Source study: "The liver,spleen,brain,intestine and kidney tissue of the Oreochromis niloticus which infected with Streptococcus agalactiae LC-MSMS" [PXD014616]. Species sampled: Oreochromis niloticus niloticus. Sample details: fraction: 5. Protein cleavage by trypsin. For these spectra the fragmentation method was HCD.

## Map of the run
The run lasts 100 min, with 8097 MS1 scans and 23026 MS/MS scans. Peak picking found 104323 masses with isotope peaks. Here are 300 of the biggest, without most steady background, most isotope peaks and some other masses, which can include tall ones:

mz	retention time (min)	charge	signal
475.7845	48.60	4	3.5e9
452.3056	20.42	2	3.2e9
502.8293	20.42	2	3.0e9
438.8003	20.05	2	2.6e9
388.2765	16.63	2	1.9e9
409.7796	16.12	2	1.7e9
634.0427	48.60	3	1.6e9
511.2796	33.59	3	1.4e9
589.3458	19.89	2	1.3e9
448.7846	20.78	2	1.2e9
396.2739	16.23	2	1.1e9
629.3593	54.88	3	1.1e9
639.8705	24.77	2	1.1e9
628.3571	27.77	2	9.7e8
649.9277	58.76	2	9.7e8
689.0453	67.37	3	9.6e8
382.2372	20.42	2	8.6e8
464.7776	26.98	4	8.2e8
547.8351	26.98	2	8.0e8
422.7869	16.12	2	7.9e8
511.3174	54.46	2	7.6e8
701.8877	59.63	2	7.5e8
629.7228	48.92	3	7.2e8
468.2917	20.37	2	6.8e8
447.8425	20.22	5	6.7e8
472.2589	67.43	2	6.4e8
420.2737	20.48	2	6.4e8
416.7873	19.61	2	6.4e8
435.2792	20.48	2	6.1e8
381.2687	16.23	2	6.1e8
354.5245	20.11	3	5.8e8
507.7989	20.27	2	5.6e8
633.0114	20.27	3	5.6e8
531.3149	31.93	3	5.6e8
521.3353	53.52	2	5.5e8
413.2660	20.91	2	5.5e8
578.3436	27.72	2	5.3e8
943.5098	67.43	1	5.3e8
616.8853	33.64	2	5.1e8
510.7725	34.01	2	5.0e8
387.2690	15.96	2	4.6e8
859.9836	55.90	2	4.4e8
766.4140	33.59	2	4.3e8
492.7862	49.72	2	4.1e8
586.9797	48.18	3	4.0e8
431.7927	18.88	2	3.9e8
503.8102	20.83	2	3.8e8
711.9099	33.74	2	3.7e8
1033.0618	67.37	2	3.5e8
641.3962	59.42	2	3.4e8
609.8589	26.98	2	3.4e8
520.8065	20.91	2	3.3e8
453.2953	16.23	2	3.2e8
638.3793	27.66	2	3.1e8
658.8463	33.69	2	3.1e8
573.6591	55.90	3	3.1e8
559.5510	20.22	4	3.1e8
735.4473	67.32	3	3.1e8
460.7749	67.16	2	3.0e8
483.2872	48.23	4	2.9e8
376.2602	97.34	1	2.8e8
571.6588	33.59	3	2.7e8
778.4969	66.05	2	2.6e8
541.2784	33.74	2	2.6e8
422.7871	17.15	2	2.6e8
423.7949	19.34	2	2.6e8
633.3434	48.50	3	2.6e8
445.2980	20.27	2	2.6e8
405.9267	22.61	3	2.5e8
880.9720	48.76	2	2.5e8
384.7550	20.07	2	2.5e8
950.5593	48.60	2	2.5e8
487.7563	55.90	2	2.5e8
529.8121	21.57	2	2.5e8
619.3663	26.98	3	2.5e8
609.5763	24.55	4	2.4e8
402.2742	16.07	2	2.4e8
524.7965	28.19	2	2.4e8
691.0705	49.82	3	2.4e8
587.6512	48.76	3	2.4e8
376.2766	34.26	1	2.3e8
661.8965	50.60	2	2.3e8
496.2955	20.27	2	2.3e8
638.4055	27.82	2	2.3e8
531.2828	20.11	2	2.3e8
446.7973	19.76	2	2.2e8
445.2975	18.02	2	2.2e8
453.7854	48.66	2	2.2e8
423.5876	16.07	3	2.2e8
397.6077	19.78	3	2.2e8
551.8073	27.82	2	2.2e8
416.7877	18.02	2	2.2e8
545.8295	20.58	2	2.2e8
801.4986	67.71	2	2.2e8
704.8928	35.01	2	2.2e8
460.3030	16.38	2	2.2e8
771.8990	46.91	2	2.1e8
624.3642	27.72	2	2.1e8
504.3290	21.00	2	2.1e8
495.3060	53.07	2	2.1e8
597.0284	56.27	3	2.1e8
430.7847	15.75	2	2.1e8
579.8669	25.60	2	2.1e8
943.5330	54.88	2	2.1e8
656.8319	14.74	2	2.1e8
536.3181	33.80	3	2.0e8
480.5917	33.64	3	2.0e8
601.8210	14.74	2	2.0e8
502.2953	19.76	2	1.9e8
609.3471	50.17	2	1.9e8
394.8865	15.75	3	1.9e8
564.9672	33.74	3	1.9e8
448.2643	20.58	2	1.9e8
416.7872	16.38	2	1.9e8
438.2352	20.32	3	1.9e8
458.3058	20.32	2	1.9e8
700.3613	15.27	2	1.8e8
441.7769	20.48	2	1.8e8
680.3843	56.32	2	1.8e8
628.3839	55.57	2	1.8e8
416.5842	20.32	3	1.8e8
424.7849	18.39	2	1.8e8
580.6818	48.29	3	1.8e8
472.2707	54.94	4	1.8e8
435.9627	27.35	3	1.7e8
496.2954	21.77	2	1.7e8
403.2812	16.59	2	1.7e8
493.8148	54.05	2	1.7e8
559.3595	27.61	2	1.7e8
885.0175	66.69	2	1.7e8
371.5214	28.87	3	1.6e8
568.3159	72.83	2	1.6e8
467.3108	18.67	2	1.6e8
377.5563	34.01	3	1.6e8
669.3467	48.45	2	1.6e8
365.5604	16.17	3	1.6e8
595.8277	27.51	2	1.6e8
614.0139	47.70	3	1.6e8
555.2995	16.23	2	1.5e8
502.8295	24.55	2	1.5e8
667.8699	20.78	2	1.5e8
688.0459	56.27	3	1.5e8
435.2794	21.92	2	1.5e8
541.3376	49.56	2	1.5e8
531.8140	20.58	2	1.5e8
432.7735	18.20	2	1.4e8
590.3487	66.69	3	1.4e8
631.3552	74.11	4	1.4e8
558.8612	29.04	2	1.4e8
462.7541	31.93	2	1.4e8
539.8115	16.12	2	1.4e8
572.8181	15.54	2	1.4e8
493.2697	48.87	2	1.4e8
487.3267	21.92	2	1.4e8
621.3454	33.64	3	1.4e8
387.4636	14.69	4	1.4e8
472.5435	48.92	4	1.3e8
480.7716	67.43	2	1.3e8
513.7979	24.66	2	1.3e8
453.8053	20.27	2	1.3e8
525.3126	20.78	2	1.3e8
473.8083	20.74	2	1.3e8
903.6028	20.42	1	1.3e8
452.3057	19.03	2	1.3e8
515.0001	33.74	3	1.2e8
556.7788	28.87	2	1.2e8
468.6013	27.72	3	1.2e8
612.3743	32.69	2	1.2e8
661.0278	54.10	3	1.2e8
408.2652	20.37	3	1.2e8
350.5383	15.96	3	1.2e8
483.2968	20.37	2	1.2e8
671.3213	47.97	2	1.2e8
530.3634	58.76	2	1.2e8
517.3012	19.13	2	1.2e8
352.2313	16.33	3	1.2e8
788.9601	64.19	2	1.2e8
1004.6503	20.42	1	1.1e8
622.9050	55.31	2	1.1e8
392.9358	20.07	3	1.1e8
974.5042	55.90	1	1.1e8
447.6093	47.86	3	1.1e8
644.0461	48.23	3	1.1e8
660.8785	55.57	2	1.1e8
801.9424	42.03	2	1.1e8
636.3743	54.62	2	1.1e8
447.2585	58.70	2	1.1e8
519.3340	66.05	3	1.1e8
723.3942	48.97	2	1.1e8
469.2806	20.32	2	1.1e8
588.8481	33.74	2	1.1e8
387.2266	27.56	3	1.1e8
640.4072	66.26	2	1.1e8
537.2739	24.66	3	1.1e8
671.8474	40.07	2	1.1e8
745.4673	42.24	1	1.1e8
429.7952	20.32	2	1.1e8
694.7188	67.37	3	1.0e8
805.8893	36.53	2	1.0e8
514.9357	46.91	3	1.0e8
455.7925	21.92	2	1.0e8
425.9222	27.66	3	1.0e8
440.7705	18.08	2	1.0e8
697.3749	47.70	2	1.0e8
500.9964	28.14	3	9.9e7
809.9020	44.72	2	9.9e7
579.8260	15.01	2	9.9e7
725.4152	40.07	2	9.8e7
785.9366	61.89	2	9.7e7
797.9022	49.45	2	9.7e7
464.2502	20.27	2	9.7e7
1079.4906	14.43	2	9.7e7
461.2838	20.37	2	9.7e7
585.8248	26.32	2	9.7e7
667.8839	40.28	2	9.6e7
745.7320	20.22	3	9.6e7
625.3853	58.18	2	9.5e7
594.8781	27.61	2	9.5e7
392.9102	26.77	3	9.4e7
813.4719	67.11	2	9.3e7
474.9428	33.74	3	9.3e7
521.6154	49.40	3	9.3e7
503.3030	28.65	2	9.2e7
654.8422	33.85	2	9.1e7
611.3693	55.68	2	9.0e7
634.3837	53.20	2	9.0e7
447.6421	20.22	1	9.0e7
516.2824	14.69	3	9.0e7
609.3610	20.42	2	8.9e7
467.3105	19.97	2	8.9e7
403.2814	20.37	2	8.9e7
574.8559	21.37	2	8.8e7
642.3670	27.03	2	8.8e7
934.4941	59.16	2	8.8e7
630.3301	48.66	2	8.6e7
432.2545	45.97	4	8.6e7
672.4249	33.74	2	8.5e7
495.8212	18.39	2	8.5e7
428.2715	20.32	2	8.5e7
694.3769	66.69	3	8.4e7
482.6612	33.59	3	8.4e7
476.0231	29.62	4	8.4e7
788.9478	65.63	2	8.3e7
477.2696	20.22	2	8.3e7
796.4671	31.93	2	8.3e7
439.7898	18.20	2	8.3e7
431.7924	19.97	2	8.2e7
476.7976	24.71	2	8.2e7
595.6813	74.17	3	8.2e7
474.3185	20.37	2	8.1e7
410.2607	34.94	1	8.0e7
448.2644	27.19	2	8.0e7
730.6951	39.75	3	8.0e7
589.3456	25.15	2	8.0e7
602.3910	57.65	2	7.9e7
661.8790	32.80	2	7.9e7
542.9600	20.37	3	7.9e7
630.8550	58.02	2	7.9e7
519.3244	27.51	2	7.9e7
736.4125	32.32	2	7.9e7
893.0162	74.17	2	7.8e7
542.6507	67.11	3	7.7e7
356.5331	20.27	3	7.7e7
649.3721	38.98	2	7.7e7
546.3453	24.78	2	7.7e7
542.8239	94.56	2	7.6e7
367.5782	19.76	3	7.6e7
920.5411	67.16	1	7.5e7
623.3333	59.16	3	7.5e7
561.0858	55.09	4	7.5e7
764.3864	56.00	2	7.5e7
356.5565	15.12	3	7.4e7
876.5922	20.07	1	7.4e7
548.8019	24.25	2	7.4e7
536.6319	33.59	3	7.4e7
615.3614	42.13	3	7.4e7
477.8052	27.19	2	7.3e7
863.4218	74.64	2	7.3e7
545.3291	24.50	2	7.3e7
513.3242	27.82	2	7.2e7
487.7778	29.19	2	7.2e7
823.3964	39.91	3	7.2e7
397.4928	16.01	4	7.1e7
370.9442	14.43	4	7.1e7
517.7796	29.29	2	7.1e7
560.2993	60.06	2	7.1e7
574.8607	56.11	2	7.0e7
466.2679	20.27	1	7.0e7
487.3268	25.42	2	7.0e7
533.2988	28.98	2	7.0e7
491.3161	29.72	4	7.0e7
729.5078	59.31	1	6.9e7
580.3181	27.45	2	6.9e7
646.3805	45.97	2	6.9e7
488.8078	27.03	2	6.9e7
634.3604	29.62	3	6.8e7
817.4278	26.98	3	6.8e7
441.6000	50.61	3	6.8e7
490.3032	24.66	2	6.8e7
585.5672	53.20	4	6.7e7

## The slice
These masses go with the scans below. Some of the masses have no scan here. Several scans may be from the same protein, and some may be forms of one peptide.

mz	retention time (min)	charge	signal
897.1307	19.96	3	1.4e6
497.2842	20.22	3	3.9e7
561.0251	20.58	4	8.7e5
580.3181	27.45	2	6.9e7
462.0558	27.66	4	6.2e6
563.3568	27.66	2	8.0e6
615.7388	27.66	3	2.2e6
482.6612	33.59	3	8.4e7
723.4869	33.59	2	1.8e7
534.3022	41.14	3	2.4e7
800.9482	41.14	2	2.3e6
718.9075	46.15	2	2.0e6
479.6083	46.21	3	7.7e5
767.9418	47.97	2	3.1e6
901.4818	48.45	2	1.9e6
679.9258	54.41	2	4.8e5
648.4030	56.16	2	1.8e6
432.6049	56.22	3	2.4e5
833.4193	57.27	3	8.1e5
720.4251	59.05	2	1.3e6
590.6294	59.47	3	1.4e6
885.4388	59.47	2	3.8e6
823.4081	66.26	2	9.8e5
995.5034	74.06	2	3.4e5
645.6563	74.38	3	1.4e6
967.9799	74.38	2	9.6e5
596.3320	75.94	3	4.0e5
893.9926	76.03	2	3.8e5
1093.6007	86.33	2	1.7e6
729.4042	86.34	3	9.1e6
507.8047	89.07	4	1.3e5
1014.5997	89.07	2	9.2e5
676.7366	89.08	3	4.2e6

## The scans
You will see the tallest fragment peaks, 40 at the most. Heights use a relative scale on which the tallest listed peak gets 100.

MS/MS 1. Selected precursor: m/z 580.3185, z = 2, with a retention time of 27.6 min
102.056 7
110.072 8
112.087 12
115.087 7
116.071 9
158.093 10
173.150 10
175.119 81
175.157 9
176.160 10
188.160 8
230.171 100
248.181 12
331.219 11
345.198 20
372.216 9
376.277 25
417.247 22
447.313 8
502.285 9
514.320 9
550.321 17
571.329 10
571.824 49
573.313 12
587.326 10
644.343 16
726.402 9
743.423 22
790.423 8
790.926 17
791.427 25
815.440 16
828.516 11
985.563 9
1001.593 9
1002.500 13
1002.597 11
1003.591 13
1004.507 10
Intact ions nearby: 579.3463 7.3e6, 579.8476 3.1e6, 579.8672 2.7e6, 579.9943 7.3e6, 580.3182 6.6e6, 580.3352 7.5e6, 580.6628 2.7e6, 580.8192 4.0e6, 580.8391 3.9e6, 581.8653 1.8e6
Assignment: [+229.1629]-DLEGVNQR
Confidence: probable
Identified fragments: immonium E = 102.056, immonium R-NH3 = 112.087, y1-NH3 = 158.093, y1 = 175.119, tag ion = 230.171, b1 = 345.198, y5 = 573.313, b3 = 587.326, b4 = 644.343, b5 = 743.423, y7 = 815.440

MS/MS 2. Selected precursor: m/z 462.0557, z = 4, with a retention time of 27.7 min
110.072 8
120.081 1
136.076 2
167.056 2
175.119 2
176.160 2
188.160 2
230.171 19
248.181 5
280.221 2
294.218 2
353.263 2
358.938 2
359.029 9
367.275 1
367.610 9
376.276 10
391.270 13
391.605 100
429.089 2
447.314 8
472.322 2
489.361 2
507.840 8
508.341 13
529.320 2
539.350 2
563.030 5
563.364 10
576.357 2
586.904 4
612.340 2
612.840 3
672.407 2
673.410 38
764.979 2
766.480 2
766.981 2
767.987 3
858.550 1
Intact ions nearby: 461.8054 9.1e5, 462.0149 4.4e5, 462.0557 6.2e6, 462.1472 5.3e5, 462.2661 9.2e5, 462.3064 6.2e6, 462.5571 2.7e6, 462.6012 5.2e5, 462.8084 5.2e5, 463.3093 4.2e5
Assignment: [+229.1629]-K[+229.1629]IK[+229.1629]DPEAK[+229.1629]
Confidence: confident
Identified fragments: tag ion = 230.171, b1++ = 294.218, b3+++ = 353.263, y1 = 376.276, b4+++ = 391.605, y2 = 447.314, y3 = 576.357, b4++ = 586.904, y4 = 673.410

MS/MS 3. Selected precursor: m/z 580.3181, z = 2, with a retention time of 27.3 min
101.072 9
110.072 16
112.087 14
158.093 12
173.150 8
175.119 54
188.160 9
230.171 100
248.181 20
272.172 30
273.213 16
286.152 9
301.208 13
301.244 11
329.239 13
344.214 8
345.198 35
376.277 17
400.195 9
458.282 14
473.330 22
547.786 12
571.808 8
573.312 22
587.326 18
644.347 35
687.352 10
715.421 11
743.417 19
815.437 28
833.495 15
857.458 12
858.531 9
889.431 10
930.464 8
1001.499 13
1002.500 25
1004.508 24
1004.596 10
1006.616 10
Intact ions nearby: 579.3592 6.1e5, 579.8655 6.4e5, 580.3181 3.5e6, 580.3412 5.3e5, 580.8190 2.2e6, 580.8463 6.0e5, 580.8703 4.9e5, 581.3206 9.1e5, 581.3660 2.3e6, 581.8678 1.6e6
The same precursor as scan 1 and at about the same time. Shared peaks include that scan's b1, b3, b4, b5, y1, y5 and y7.
Assignment: [+229.1629]-DLEGVNQR
Confidence: confident
Identified fragments: immonium Q = 101.072, immonium R-NH3 = 112.087, y1-NH3 = 158.093, y1 = 175.119, tag ion = 230.171, y2-NH3 = 286.152, b1 = 345.198, y3-NH3 = 400.195, b2 = 458.282, p-NH3++ = 571.808, y5 = 573.312, b3 = 587.326, b4 = 644.347, a5 = 715.421, b5 = 743.417, y7 = 815.437, b6 = 857.458

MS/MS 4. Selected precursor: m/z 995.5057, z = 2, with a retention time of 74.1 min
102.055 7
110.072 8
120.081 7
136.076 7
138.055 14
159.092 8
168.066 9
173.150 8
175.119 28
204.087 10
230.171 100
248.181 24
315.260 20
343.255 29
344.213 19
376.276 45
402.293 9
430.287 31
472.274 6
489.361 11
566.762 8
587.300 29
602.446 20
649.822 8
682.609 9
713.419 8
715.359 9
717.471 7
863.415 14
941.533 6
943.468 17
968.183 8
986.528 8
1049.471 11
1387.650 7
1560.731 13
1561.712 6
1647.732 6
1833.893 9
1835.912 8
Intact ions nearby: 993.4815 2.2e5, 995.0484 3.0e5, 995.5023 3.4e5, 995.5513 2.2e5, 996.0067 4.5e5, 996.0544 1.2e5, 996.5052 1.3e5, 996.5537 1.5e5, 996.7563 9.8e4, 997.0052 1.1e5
Assignment: [+229.1629]-LSPWIDADSEIETER
Confidence: probable
Identified fragments: immonium E = 102.055, immonium W = 159.092, y1 = 175.119, tag ion = 230.171, a1 = 315.260, b1 = 343.255, a2 = 402.293, b2 = 430.287, b4 = 713.419, y7 = 863.415, b6 = 941.533, y9 = 1049.471, y13 = 1560.731

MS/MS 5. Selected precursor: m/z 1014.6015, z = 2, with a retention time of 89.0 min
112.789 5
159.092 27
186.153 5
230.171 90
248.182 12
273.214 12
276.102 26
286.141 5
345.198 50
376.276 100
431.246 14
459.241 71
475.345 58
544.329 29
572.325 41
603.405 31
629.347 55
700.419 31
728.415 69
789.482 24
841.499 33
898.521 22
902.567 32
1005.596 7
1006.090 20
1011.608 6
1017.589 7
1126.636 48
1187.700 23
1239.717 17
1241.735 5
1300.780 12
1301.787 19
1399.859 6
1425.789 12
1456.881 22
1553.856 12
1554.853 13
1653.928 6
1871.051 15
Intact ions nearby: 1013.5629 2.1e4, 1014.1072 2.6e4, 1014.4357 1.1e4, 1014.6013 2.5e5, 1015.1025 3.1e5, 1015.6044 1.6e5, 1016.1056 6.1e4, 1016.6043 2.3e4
Assignment: [+229.1629]-DNIGVLGLDLWQVK[+229.1629]
Confidence: confident
Identified fragments: immonium W = 159.092, tag ion = 230.171, GLD internal = 286.141, b1 = 345.198, y1 = 376.276, a2 = 431.246, b2 = 459.241, y2 = 475.345, a3 = 544.329, b3 = 572.325, y3 = 603.405, b4 = 629.347, a5 = 700.419, b5 = 728.415, y4 = 789.482, b6 = 841.499, b7 = 898.521, y5 = 902.567, p-H2O++ = 1005.596, p-NH3++ = 1006.090, b8 = 1011.608, y6 = 1017.589, b9 = 1126.636, y8 = 1187.700, b10 = 1239.717, y9 = 1300.780, y9 isotope = 1301.787, y10 = 1399.859, b11 = 1425.789, y11 = 1456.881, b12 = 1553.856, b12 isotope = 1554.853

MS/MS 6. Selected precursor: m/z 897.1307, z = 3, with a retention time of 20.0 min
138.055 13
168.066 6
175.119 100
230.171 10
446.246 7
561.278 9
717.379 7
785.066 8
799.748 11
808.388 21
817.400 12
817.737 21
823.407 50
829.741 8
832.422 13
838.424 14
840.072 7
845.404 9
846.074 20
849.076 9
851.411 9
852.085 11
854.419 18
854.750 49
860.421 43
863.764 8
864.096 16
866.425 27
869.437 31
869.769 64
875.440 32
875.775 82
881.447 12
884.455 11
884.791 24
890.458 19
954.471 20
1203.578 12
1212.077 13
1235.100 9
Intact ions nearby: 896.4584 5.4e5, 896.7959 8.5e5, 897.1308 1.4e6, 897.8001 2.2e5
Assignment: no peptide assigned

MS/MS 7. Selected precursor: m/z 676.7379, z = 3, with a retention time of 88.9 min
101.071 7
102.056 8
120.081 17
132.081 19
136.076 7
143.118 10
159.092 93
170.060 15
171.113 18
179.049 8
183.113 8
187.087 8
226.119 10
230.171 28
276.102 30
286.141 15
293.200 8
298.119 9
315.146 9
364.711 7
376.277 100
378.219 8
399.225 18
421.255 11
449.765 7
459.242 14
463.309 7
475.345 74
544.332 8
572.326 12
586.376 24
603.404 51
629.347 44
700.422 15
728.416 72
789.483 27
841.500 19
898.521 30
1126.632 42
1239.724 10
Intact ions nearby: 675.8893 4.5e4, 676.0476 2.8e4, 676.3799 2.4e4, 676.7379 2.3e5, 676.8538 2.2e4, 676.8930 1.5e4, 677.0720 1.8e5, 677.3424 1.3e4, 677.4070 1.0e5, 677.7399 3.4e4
The same neutral mass as scan 5, in a different charge state and at about the same time. Shared peaks include that scan's b6, b7, b9, b10, y1, y2, y3 and y4.
Assignment: [+229.1629]-DNIGVLGLDLWQVK[+229.1629]
Confidence: confident
Identified fragments: immonium Q = 101.071, IG-CO internal = 143.118, immonium W = 159.092, IG internal = 171.113, tag ion = 230.171, GLD internal = 286.141, WQ internal = 315.146, y1 = 376.277, LGLD internal = 399.225, b2 = 459.242, y2 = 475.345, a3 = 544.332, b3 = 572.326, y3-NH3 = 586.376, y3 = 603.404, b4 = 629.347, a5 = 700.422, b5 = 728.416, y4 = 789.483, b6 = 841.500, b7 = 898.521, b9 = 1126.632, b10 = 1239.724

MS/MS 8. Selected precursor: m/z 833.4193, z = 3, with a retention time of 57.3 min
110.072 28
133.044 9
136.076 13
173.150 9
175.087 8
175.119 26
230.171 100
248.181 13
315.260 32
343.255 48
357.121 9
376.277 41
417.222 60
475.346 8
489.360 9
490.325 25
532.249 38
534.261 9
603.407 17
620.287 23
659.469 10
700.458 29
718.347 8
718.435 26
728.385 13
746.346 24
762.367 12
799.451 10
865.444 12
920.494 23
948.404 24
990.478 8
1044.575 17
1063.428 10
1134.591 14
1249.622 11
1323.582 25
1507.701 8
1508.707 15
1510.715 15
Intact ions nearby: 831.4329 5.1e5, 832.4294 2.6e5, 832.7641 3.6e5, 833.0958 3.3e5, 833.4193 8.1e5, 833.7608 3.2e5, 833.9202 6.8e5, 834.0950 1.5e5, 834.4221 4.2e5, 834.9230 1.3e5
Assignment: unassigned

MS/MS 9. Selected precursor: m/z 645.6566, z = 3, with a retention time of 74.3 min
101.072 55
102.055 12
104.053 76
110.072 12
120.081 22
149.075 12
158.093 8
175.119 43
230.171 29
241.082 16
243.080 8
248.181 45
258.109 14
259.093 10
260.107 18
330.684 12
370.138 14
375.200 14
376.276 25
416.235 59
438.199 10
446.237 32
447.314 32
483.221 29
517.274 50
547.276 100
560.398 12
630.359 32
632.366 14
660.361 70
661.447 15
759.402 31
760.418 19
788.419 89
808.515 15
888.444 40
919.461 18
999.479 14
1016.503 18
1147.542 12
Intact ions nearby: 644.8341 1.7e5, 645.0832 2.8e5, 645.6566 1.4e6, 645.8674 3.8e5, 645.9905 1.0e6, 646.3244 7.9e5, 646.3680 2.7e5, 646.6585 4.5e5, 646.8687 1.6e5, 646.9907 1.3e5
Assignment: [+229.1629]-ADMLQMQEELAAAER
Confidence: confident
Identified fragments: immonium Q = 101.072, immonium E = 102.055, immonium M = 104.053, y1-NH3 = 158.093, y1 = 175.119, tag ion = 230.171, EE-H2O internal = 241.082, QE internal = 258.109, EE internal = 259.093, QM internal = 260.107, y3 = 375.200, b2 = 416.235, y4 = 446.237, y5 = 517.274, b3 = 547.276, y6 = 630.359, a4 = 632.366, b4 = 660.361, y7 = 759.402, b5 = 788.419, y8 = 888.444, b6 = 919.461, y9-NH3 = 999.479, y9 = 1016.503, y10 = 1147.542

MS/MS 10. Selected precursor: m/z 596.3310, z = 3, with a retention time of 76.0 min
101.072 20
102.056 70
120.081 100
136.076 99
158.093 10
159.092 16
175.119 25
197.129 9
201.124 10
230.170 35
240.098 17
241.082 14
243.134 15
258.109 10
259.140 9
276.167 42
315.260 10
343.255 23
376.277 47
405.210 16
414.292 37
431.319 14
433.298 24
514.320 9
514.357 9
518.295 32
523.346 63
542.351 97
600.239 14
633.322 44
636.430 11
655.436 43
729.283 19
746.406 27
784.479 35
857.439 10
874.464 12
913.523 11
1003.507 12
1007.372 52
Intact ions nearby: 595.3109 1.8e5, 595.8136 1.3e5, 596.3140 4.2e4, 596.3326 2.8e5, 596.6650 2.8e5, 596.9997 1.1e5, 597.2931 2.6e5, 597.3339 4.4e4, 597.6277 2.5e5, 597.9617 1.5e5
Assignment: [+229.1629]-IAQLEEQLDIETR
Confidence: confident
Identified fragments: immonium Q = 101.072, immonium E = 102.056, y1-NH3 = 158.093, y1 = 175.119, tag ion = 230.170, EQ-H2O internal = 240.098, LE internal = 243.134, EQ internal = 258.109, y2-NH3 = 259.140, y2 = 276.167, a1 = 315.260, b1 = 343.255, y3 = 405.210, b2 = 414.292, a3 = 514.357, y4 = 518.295, b3 = 542.351, y5 = 633.322, b4 = 655.436, y6 = 746.406, b5 = 784.479, y7-NH3 = 857.439, y7 = 874.464, b6 = 913.523, y8 = 1003.507

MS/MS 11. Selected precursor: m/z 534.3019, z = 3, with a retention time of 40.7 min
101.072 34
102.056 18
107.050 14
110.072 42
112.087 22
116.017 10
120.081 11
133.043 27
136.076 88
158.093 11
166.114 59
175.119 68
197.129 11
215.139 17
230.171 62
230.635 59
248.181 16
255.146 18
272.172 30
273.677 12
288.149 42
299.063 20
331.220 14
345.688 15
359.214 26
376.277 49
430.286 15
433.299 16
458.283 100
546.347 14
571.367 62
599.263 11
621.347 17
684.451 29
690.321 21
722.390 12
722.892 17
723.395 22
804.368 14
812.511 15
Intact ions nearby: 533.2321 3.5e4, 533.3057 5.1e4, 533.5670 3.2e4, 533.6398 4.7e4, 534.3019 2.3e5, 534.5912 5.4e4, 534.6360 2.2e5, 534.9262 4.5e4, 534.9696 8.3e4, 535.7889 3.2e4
Assignment: [+229.1629]-EVILQVDDERR
Confidence: confident
Identified fragments: immonium Q = 101.072, immonium E = 102.056, immonium R-NH3 = 112.087, y1-NH3 = 158.093, y2++ = 166.114, y1 = 175.119, tag ion = 230.171, y3++ = 230.635, y4++ = 288.149, y2 = 331.220, b1 = 359.214, a2 = 430.286, b2 = 458.283, b3 = 571.367, b4 = 684.451, y5 = 690.321, b5 = 812.511

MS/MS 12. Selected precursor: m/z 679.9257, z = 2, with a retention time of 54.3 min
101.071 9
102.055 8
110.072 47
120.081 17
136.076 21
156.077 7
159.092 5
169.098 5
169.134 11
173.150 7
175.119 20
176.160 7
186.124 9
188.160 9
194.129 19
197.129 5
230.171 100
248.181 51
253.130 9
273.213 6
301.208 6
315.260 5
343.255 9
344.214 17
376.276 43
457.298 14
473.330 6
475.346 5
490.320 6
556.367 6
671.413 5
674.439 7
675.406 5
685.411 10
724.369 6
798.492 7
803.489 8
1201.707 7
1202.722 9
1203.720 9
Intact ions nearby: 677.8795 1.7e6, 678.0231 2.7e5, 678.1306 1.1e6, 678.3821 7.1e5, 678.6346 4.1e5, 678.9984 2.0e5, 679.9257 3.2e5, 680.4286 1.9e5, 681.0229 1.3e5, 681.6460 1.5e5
Assignment: [+229.1629]-NLVELANK[+229.1629]
Confidence: confident
Identified fragments: immonium E = 102.055, tag ion = 230.171, b1 = 344.214, y1 = 376.276, b2 = 457.298, y2 = 490.320, b3 = 556.367, p-NH3++ = 671.413, y4 = 674.439, b4 = 685.411, b5 = 798.492, y5 = 803.489

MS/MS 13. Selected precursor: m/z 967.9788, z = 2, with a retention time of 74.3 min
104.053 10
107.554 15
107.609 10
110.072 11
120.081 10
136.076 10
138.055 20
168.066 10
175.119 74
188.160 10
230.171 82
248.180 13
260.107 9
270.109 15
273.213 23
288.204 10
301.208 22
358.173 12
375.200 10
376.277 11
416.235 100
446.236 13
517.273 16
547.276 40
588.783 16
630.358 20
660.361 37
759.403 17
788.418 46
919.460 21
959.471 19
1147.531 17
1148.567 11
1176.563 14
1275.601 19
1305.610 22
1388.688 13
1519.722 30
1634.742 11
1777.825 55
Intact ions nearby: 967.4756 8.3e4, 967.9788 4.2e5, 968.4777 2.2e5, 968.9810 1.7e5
Same neutral mass as scan 9, at another charge and at about the same time. Shared peaks include scan 9's b5, b6, y1, y3, y4, y5, y6 and y7.
Assignment: [+229.1629]-ADMLQMQEELAAAER
Confidence: confident
Identified fragments: immonium M = 104.053, y1 = 175.119, tag ion = 230.171, QM internal = 260.107, a1 = 273.213, b1 = 301.208, y3-NH3 = 358.173, y3 = 375.200, b2 = 416.235, y4 = 446.236, y5 = 517.273, b3 = 547.276, y6 = 630.358, b4 = 660.361, y7 = 759.403, b5 = 788.418, b6 = 919.460, p-NH3++ = 959.471, a8 = 1148.567, b8 = 1176.563, y11 = 1275.601, b9 = 1305.610, y12 = 1388.688, y13 = 1519.722, y14 = 1634.742

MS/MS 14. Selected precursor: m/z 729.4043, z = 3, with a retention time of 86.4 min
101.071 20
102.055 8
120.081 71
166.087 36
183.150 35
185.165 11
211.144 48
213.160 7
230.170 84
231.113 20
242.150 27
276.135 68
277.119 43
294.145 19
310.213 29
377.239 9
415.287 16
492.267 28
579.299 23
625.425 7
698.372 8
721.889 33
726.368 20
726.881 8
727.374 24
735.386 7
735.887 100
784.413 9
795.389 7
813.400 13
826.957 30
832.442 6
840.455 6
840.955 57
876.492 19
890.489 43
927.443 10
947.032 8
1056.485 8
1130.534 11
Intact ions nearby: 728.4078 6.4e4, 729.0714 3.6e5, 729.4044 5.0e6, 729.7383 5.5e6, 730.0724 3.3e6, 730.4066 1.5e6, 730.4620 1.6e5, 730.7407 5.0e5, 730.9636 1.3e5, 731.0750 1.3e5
Assignment: [+229.1629]-FDSFSNEGK[+229.1629]PLVIQF
Confidence: confident
Identified fragments: immonium Q = 101.071, immonium E = 102.055, immonium F = 120.081, y1 = 166.087, PL-CO internal = 183.150, LV-CO internal = 185.165, PL internal = 211.144, LV internal = 213.160, tag ion = 230.170, IQ internal = 242.150, y2-H2O = 276.135, y2-NH3 = 277.119, y2 = 294.145, PLV internal = 310.213, b1 = 377.239, GK[+229.1629] internal = 415.287, b2 = 492.267, b3 = 579.299, GK[+229.1629]PL internal = 625.425, a4 = 698.372, b4 = 726.368, b9-H2O++ = 726.881, b9-NH3++ = 727.374, b9++ = 735.887, b10++ = 784.413, b5-H2O = 795.389, b5 = 813.400, b11-NH3++ = 832.442, b11++ = 840.955, b12++ = 890.489, b6 = 927.443, b13++ = 947.032, b7 = 1056.485

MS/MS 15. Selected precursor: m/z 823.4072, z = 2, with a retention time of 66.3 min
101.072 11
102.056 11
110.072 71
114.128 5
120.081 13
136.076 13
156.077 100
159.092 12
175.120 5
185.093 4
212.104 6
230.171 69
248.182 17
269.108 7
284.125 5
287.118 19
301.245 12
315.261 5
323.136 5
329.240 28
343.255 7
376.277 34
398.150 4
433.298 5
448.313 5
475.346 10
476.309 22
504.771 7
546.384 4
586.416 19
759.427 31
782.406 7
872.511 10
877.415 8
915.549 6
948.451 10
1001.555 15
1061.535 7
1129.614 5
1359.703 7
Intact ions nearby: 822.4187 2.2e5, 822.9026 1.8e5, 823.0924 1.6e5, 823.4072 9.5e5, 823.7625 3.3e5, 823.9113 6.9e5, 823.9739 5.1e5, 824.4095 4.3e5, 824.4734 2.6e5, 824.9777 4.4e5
Assignment: [+229.1629]-VFPADLEQTEMH
Confidence: confident
Identified fragments: immonium Q = 101.072, immonium E = 102.056, immonium H = 110.072, immonium F = 120.081, y1 = 156.077, tag ion = 230.171, y2-H2O = 269.108, PAD internal = 284.125, y2 = 287.118, a1 = 301.245, b1 = 329.240, y3-H2O = 398.150, a2 = 448.313, b2 = 476.309, b5 = 759.427, b6 = 872.511, b7 = 1001.555, b8 = 1129.614, b10 = 1359.703

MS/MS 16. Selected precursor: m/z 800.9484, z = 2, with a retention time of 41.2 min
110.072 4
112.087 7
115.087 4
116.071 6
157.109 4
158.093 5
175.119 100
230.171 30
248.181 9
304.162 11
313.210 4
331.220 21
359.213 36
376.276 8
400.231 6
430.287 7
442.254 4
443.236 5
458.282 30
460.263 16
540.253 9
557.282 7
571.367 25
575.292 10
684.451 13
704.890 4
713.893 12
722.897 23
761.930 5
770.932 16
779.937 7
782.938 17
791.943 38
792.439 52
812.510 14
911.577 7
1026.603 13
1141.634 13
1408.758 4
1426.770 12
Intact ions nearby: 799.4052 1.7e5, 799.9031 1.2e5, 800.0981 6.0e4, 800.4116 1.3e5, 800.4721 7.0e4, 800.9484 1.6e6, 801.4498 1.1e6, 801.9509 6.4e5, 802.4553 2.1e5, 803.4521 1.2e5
Same neutral mass as scan 11, at another charge. The peaks in common include that scan's b1, b2, b3, b4, b5, y1 and y2.
Assignment: [+229.1629]-EVILQVDDERR
Confidence: confident
Identified fragments: immonium R-NH3 = 112.087, y1-H2O = 157.109, y1-NH3 = 158.093, y1 = 175.119, tag ion = 230.171, y2-H2O = 313.210, y2 = 331.220, b1 = 359.213, a2 = 430.287, y3-H2O = 442.254, y3-NH3 = 443.236, b2 = 458.282, y3 = 460.263, y4-H2O = 557.282, b3 = 571.367, y4 = 575.292, b4 = 684.451, b10-H2O++ = 704.890, b10++ = 713.893, p-H2O++ = 791.943, p-NH3++ = 792.439, b5 = 812.510, b6 = 911.577, b7 = 1026.603, b8 = 1141.634, b10-H2O = 1408.758, b10 = 1426.770

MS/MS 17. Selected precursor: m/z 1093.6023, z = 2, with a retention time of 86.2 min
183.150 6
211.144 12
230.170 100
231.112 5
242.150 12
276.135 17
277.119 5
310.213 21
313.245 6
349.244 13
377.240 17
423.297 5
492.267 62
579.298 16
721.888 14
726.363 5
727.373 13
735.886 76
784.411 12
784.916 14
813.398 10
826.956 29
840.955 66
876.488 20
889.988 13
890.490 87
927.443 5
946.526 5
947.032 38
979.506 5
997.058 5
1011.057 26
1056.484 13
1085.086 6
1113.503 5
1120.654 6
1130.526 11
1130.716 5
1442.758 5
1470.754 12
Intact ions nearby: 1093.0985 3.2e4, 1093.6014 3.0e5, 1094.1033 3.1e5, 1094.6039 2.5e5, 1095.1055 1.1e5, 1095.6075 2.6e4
The same neutral mass as scan 14, in a different charge state and at about the same time. The peaks in common include that scan's b5, b6, b7, b9++, b10++, b11++, b12++ and b13++.
Assignment: [+229.1629]-FDSFSNEGK[+229.1629]PLVIQF
Confidence: confident
Identified fragments: PL-CO internal = 183.150, PL internal = 211.144, tag ion = 230.170, IQ internal = 242.150, y2-H2O = 276.135, y2-NH3 = 277.119, PLV internal = 310.213, a1 = 349.244, b1 = 377.240, PLVI internal = 423.297, b2 = 492.267, b3 = 579.298, b4 = 726.363, b9-NH3++ = 727.373, b9++ = 735.886, b10++ = 784.411, b10++ isotope = 784.916, b5 = 813.398, b11++ = 840.955, b12++ = 890.490, b6 = 927.443, b13++ = 947.032, b14++ = 1011.057, b7 = 1056.484, p-NH3++ = 1085.086, b8 = 1113.503, y8 = 1130.716, b9 = 1470.754

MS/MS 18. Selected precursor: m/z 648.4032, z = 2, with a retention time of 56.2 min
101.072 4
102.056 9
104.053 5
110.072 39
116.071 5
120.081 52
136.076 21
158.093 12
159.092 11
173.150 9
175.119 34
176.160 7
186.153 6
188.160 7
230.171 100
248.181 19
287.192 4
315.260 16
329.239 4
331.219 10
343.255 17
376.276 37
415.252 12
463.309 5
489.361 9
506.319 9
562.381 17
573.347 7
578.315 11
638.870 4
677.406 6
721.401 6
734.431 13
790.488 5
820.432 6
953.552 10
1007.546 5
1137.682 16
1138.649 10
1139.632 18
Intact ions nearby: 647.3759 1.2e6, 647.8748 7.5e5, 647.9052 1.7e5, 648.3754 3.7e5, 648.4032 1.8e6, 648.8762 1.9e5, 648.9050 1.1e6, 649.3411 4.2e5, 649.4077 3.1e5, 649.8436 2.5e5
Assignment: [+229.1629]-IYLDSVK[+229.1629]
Confidence: confident
Identified fragments: immonium Y = 136.076, tag ion = 230.171, a1 = 315.260, b1 = 343.255, y1 = 376.276, b2 = 506.319, y3 = 562.381, y4 = 677.406, b4 = 734.431, y5 = 790.488, y6 = 953.552

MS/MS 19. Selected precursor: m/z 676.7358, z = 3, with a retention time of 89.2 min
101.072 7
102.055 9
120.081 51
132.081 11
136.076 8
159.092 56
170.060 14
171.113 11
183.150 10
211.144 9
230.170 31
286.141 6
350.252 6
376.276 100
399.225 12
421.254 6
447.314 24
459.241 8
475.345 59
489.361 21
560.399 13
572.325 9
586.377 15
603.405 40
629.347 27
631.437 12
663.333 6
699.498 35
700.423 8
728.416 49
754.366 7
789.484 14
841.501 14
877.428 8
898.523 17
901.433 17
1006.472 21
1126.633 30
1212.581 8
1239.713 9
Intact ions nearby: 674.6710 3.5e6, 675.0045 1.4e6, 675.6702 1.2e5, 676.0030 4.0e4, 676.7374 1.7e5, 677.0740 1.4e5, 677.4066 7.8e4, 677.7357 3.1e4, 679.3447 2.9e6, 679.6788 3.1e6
Same neutral mass as scan 5, at another charge and at about the same time. Shared peaks include that scan's b6, b7, b9, b10, y1, y2, y3 and y4.
Assignment: [+229.1629]-DNIGVLGLDLWQVK[+229.1629]
Confidence: confident
Identified fragments: immonium Q = 101.072, immonium W = 159.092, IG internal = 171.113, tag ion = 230.170, GLD internal = 286.141, y1 = 376.276, LGLD internal = 399.225, b2 = 459.241, y2 = 475.345, b3 = 572.325, y3-NH3 = 586.377, y3 = 603.405, b4 = 629.347, a5 = 700.423, b5 = 728.416, y4 = 789.484, b6 = 841.501, b7 = 898.523, b9 = 1126.633, b10 = 1239.713

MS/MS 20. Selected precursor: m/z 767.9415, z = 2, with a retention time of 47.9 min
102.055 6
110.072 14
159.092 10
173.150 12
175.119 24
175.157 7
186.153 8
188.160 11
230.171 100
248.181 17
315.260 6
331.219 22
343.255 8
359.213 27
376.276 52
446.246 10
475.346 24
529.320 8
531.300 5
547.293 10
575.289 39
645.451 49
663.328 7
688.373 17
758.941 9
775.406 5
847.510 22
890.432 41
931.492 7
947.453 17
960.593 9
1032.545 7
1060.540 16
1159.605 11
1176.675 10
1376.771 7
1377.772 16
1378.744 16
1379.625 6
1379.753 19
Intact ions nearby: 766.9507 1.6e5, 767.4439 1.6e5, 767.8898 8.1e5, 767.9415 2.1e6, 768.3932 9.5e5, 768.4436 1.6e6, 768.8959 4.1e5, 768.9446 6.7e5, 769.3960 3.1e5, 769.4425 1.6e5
Assignment: [+229.1629]-ESEISDGIVK[+229.1629]
Confidence: confident
Identified fragments: immonium E = 102.055, tag ion = 230.171, a1 = 331.219, b1 = 359.213, y1 = 376.276, b2 = 446.246, y2 = 475.346, a3 = 547.293, b3 = 575.289, y4 = 645.451, b4 = 688.373, p-H2O++ = 758.941, b5 = 775.406, y6 = 847.510, b6 = 890.432, b7 = 947.453, y7 = 960.593, a8 = 1032.545, b8 = 1060.540, b9 = 1159.605, y9 = 1176.675

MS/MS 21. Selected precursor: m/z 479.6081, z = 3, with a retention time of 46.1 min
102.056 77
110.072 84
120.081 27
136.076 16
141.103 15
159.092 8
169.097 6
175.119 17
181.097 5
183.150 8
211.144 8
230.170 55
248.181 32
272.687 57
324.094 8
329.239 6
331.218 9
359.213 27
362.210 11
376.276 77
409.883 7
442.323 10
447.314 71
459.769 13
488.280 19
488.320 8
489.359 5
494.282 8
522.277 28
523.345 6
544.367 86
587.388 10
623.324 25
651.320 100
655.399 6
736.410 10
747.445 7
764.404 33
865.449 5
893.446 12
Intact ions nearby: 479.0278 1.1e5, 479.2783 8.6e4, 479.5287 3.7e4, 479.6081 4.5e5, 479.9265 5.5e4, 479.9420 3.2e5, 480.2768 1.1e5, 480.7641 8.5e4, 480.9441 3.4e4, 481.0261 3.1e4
Assignment: [+229.1629]-EYELEPAK[+229.1629]
Confidence: confident
Identified fragments: immonium E = 102.056, immonium Y = 136.076, PA-CO internal = 141.103, PA internal = 169.097, tag ion = 230.170, y3++ = 272.687, a1 = 331.218, b1 = 359.213, y1 = 376.276, y2 = 447.314, a2 = 494.282, b2 = 522.277, y3 = 544.367, a3 = 623.324, b3 = 651.320, y4-H2O = 655.399, a4 = 736.410, b4 = 764.404, a5 = 865.449, b5 = 893.446

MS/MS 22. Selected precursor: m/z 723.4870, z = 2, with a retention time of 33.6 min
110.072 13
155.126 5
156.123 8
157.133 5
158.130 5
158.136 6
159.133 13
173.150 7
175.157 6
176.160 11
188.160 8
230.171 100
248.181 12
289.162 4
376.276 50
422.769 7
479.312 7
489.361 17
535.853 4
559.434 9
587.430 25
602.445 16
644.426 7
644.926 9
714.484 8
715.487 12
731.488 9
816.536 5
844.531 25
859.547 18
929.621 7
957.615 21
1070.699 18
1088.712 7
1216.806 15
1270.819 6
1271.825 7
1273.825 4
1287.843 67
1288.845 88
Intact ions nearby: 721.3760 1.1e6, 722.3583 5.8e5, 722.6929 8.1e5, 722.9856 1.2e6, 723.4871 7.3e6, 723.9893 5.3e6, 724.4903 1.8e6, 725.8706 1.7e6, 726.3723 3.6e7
Assignment: [+229.1629]-K[+229.1629]GAELLK[+229.1629]
Confidence: possible
Competing matches: [+229.1629]-K[+229.1629]GAEILK[+229.1629] (possible)
The sequence fits with Ile and with Leu.
Identified fragments for the first candidate: tag ion = 230.171, y1 = 376.276, b4++ = 422.769, b5++ = 479.312, y2 = 489.361, b6++ = 535.853, a1 = 559.434, b1 = 587.430, y3 = 602.445, p-H2O++ = 714.484, b3 = 715.487, y4 = 731.488, a4 = 816.536, b4 = 844.531, y6 = 859.547, a5 = 929.621, b5 = 957.615, b6 = 1070.699

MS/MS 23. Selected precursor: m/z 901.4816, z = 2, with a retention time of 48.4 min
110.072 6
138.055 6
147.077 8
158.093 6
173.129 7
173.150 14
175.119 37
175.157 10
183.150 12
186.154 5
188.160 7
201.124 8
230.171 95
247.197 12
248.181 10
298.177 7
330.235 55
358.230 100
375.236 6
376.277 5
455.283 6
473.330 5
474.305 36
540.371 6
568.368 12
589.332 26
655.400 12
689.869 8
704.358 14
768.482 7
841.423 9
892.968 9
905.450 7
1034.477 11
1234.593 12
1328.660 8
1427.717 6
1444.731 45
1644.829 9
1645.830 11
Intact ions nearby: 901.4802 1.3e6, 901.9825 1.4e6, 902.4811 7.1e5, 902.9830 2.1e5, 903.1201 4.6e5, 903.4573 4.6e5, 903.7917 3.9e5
Assignment: [+229.1629]-QPISISQDDDVTVR
Confidence: confident
Identified fragments: y1-NH3 = 158.093, IS-CO internal = 173.129, y1 = 175.119, IS internal = 201.124, tag ion = 230.171, PIS internal = 298.177, a1 = 330.235, b1 = 358.230, y3 = 375.236, b2 = 455.283, y4 = 474.305, a3 = 540.371, b3 = 568.368, y5 = 589.332, b4 = 655.400, y6 = 704.358, b5 = 768.482, p-NH3++ = 892.968, y9 = 1034.477, y11 = 1234.593, b10 = 1328.660, b11 = 1427.717, y13 = 1444.731

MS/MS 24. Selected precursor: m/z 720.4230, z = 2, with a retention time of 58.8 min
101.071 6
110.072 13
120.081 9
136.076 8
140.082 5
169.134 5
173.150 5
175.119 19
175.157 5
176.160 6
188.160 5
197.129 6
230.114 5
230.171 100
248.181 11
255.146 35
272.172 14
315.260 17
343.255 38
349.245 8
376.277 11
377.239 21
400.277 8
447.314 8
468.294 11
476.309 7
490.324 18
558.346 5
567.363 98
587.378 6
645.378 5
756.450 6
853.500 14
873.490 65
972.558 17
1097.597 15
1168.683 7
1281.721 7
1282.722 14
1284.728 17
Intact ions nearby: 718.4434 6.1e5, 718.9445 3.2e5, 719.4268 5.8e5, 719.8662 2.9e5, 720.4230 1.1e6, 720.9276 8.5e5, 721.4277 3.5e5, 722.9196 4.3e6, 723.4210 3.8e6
Assignment: [+229.1629]-LGGTSLDVPVPR
Confidence: confident
Identified fragments: VP-CO internal = 169.134, y1 = 175.119, VP internal = 197.129, tag ion = 230.171, y2-NH3 = 255.146, y2 = 272.172, a1 = 315.260, b1 = 343.255, b2 = 400.277, y4 = 468.294, b4 = 558.346, y5 = 567.363, b5 = 645.378, b7 = 873.490, b8 = 972.558, y11 = 1097.597, b10 = 1168.683

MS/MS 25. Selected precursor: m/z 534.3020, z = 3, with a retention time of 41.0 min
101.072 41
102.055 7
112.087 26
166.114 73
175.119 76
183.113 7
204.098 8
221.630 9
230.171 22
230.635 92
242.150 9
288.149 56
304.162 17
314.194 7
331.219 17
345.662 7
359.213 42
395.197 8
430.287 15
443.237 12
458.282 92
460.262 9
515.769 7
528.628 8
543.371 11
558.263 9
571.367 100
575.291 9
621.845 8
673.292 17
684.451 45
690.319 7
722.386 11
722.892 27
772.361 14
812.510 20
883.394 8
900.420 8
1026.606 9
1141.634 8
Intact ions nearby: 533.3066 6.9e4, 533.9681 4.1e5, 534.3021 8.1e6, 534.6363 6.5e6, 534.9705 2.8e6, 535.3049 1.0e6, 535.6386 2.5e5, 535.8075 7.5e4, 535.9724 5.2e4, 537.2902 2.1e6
The same precursor as scan 11 and at about the same time. The peaks in common include that scan's b4, b5, y1, y2, y2++, y3++, y4++ and y5.
Assignment: [+229.1629]-EVILQVDDERR
Confidence: confident
Identified fragments: immonium Q = 101.072, immonium E = 102.055, immonium R-NH3 = 112.087, y2++ = 166.114, y1 = 175.119, y3-H2O++ = 221.630, tag ion = 230.171, y3++ = 230.635, LQ internal = 242.150, y4++ = 288.149, y2-NH3 = 314.194, y2 = 331.219, y5++ = 345.662, b1 = 359.213, y6++ = 395.197, a2 = 430.287, y3-NH3 = 443.237, b2 = 458.282, y3 = 460.262, y8++ = 515.769, p-NH3+++ = 528.628, a3 = 543.371, y4-NH3 = 558.263, b3 = 571.367, y4 = 575.291, y10++ = 621.845, y5-NH3 = 673.292, b4 = 684.451, y5 = 690.319, y6-NH3 = 772.361, b5 = 812.510, y7-NH3 = 900.420, b7 = 1026.606, b8 = 1141.634

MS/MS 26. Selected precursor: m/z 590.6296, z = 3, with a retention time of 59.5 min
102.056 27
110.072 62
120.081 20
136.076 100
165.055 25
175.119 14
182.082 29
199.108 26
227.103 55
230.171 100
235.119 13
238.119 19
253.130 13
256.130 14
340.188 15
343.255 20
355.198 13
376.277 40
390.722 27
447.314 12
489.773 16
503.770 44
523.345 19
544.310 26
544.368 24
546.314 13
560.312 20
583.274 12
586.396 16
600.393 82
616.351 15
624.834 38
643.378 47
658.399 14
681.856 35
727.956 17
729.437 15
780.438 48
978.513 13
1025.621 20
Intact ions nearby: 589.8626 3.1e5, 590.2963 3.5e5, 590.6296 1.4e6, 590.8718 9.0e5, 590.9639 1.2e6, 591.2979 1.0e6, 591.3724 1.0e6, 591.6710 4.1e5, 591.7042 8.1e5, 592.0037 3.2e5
Assignment: [+229.1629]-GAWVHPEIENPEY
Confidence: confident
Identified fragments: immonium E = 102.056, immonium H = 110.072, immonium Y = 136.076, y1 = 182.082, PE-CO internal = 199.108, PE internal = 227.103, tag ion = 230.171, HP internal = 235.119, PEI internal = 340.188, b5++ = 390.722, b7++ = 503.770, b3 = 544.310, b8++ = 560.312, PEIEN internal = 583.274, b9++ = 624.834, b4 = 643.378, b10++ = 681.856, b5 = 780.438

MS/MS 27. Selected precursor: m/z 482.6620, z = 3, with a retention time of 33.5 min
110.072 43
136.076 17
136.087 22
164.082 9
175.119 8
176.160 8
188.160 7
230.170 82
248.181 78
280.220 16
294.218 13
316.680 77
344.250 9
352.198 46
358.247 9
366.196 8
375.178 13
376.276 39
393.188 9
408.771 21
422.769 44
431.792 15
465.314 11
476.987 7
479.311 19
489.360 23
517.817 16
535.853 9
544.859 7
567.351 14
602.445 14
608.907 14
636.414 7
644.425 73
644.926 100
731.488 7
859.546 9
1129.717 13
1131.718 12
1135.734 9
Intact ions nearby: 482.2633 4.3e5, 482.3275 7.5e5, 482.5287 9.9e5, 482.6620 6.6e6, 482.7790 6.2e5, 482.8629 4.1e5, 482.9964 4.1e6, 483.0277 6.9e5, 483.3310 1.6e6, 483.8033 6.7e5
Assignment: [+229.1629]-K[+229.1629]GAELLK[+229.1629]
Confidence: possible
Competing matches: [+229.1629]-K[+229.1629]GAEILK[+229.1629] (possible)
The sequence fits with Ile and with Leu.
Identified fragments for the first candidate: tag ion = 230.170, b1++ = 294.218, b3++ = 358.247, y1 = 376.276, b4++ = 422.769, p-NH3+++ = 476.987, b5++ = 479.311, y2 = 489.360, b6++ = 535.853, y3 = 602.445, y4 = 731.488, y6 = 859.546

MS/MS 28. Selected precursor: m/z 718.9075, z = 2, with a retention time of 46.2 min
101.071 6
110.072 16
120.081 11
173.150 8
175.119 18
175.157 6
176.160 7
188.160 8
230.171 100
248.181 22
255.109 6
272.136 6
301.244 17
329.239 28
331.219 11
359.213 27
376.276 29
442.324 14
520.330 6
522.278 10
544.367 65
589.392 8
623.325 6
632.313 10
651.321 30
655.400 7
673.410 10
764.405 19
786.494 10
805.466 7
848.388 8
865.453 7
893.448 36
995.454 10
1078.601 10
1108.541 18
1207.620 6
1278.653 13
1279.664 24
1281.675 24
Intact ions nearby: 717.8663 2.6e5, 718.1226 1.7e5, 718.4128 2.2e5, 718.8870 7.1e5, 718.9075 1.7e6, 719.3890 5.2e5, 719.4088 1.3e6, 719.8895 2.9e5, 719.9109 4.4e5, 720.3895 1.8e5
The same neutral mass as scan 21, in a different charge state and at about the same time. Recurring here: scan 21's b1, b2, b3, b4, b5, y1 and y3.
Assignment: [+229.1629]-EYELEPAK[+229.1629]
Confidence: confident
Identified fragments: tag ion = 230.171, a1 = 331.219, b1 = 359.213, y1 = 376.276, b2 = 522.278, y3 = 544.367, a3 = 623.325, b3 = 651.321, y4-H2O = 655.400, y4 = 673.410, b4 = 764.405, y5 = 786.494, a5 = 865.453, b5 = 893.448, y7 = 1078.601

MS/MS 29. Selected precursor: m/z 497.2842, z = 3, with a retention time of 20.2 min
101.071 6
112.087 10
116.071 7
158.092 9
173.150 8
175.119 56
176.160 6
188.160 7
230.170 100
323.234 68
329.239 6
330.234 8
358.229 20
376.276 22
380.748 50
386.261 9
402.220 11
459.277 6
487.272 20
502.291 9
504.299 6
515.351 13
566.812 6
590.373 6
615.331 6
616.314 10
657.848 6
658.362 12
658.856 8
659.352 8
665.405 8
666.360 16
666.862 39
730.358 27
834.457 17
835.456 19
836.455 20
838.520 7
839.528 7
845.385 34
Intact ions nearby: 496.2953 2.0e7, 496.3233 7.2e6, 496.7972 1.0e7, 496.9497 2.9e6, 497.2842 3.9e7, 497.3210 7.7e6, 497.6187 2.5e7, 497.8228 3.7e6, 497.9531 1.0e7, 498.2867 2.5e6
Assignment: [+229.1629]-QEQDDLK[+229.1629]R
Confidence: probable
Competing matches: [+229.1629]-QEENDK[+229.1629]LR (unlikely)
The fragments do not clearly separate these candidates.
Identified fragments for the first candidate: immonium Q = 101.071, immonium R-NH3 = 112.087, y1-NH3 = 158.092, y1 = 175.119, tag ion = 230.170, y3++ = 323.234, a1 = 330.234, b1 = 358.229, y4++ = 380.748, a2 = 459.277, b2 = 487.272, y6++ = 502.291, y2-NH3 = 515.351, y7++ = 566.812, b3 = 615.331, b7++ = 658.362, b4 = 730.358, b5 = 845.385

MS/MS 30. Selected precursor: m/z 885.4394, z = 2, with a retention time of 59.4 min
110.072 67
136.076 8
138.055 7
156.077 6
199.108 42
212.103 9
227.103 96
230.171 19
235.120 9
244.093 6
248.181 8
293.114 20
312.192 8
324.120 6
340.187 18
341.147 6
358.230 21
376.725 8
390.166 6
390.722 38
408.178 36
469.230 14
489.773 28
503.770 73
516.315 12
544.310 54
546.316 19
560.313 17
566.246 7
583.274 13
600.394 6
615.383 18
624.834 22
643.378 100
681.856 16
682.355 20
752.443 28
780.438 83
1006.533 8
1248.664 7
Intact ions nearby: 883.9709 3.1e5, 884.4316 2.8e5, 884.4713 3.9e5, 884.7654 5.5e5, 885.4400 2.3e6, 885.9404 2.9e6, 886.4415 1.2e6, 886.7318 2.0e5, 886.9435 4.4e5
The same neutral mass as scan 26, at another charge and at about the same time. Recurring here: scan 26's b3, b4, b5, b7++, b8++, b9++ and b10++.
Assignment: [+229.1629]-GAWVHPEIENPEY
Confidence: confident
Identified fragments: immonium H = 110.072, immonium Y = 136.076, PE-CO internal = 199.108, NP internal = 212.103, PE internal = 227.103, tag ion = 230.171, HP internal = 235.120, EN internal = 244.093, y2-H2O = 293.114, PEI internal = 340.187, ENP internal = 341.147, b2 = 358.230, y3-H2O = 390.166, y3 = 408.178, PEIE internal = 469.230, b7++ = 503.770, a3 = 516.315, b3 = 544.310, b8++ = 560.313, PEIEN internal = 583.274, a4 = 615.383, b9++ = 624.834, b4 = 643.378, b10++ = 681.856, b10++ isotope = 682.355, a5 = 752.443, b5 = 780.438, b7 = 1006.533, b9 = 1248.664

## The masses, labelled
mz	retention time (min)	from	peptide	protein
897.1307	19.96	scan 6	unassigned	-
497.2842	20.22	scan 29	[+229.1629]-QEQDDLK[+229.1629]R	calr3b
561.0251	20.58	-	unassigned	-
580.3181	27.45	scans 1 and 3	[+229.1629]-DLEGVNQR	MYH9
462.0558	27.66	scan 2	[+229.1629]-K[+229.1629]IK[+229.1629]DPEAK[+229.1629]	calr3b
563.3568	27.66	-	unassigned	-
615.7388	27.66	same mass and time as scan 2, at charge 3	[+229.1629]-K[+229.1629]IK[+229.1629]DPEAK[+229.1629]	calr3b
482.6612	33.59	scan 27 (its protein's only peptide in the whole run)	[+229.1629]-K[+229.1629]GAELLK[+229.1629] (I or L uncertain)	ccdc51 (rests on one peptide)
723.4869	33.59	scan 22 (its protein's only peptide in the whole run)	[+229.1629]-K[+229.1629]GAELLK[+229.1629] (I or L uncertain)	ccdc51 (rests on one peptide)
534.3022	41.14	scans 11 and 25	[+229.1629]-EVILQVDDERR	MYH9
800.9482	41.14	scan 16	[+229.1629]-EVILQVDDERR	MYH9
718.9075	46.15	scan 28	[+229.1629]-EYELEPAK[+229.1629]	PRMT5
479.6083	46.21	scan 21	[+229.1629]-EYELEPAK[+229.1629]	PRMT5
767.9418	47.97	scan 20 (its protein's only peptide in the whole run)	[+229.1629]-ESEISDGIVK[+229.1629]	Complement component c3a, duplicate 5 (I3KHS6) (rests on one peptide)
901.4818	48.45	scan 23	[+229.1629]-QPISISQDDDVTVR	PRMT5
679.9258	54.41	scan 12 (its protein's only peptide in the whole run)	[+229.1629]-NLVELANK[+229.1629]	NFX1 (rests on one peptide)
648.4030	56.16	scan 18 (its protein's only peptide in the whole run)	[+229.1629]-IYLDSVK[+229.1629]	Zgc:154075 (A0A669ELZ5) (rests on one peptide)
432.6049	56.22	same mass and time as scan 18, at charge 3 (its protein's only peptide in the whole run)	[+229.1629]-IYLDSVK[+229.1629]	Zgc:154075 (A0A669ELZ5) (rests on one peptide)
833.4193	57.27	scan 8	unassigned	-
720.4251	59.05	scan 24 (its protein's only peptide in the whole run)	[+229.1629]-LGGTSLDVPVPR	Far upstream element-binding protein 3 (I3IW53) (rests on one peptide)
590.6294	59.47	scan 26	[+229.1629]-GAWVHPEIENPEY	calr3b
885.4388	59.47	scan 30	[+229.1629]-GAWVHPEIENPEY	calr3b
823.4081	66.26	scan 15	[+229.1629]-VFPADLEQTEMH	calr3b
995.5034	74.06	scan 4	[+229.1629]-LSPWIDADSEIETER	PRMT5
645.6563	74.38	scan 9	[+229.1629]-ADMLQMQEELAAAER	MYH9
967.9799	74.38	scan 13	[+229.1629]-ADMLQMQEELAAAER	MYH9
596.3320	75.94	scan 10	[+229.1629]-IAQLEEQLDIETR	MYH9
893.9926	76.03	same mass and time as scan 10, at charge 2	[+229.1629]-IAQLEEQLDIETR	MYH9
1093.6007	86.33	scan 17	[+229.1629]-FDSFSNEGK[+229.1629]PLVIQF	calr3b
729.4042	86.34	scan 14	[+229.1629]-FDSFSNEGK[+229.1629]PLVIQF	calr3b
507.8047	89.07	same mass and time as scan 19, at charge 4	[+229.1629]-DNIGVLGLDLWQVK[+229.1629]	calr3b
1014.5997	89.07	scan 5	[+229.1629]-DNIGVLGLDLWQVK[+229.1629]	calr3b
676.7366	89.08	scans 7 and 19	[+229.1629]-DNIGVLGLDLWQVK[+229.1629]	calr3b

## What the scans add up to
- Scans 1, 3, 9, 10, 11, 13, 16 and 25: 4 peptides of Myosin-9 (MYH9, A0A669EBV6). These scans cover residues 1412-1419, 1699-1713, 1827-1839 and 1857-1867 of its 1971 residues.
- Scans 2, 5, 7, 14, 15, 17, 19, 26, 29 and 30: 6 peptides of Calreticulin (calr3b, A0A669EL89). These scans cover residues 91-105, 122-133, 217-224, 297-309, 319-332 and 369-376 of its 429 residues.
- Scans 4, 21, 23 and 28: 3 peptides of Protein arginine N-methyltransferase 5 (PRMT5, A0A669EQ70). These scans cover residues 49-56, 82-96 and 582-595 of its 631 residues.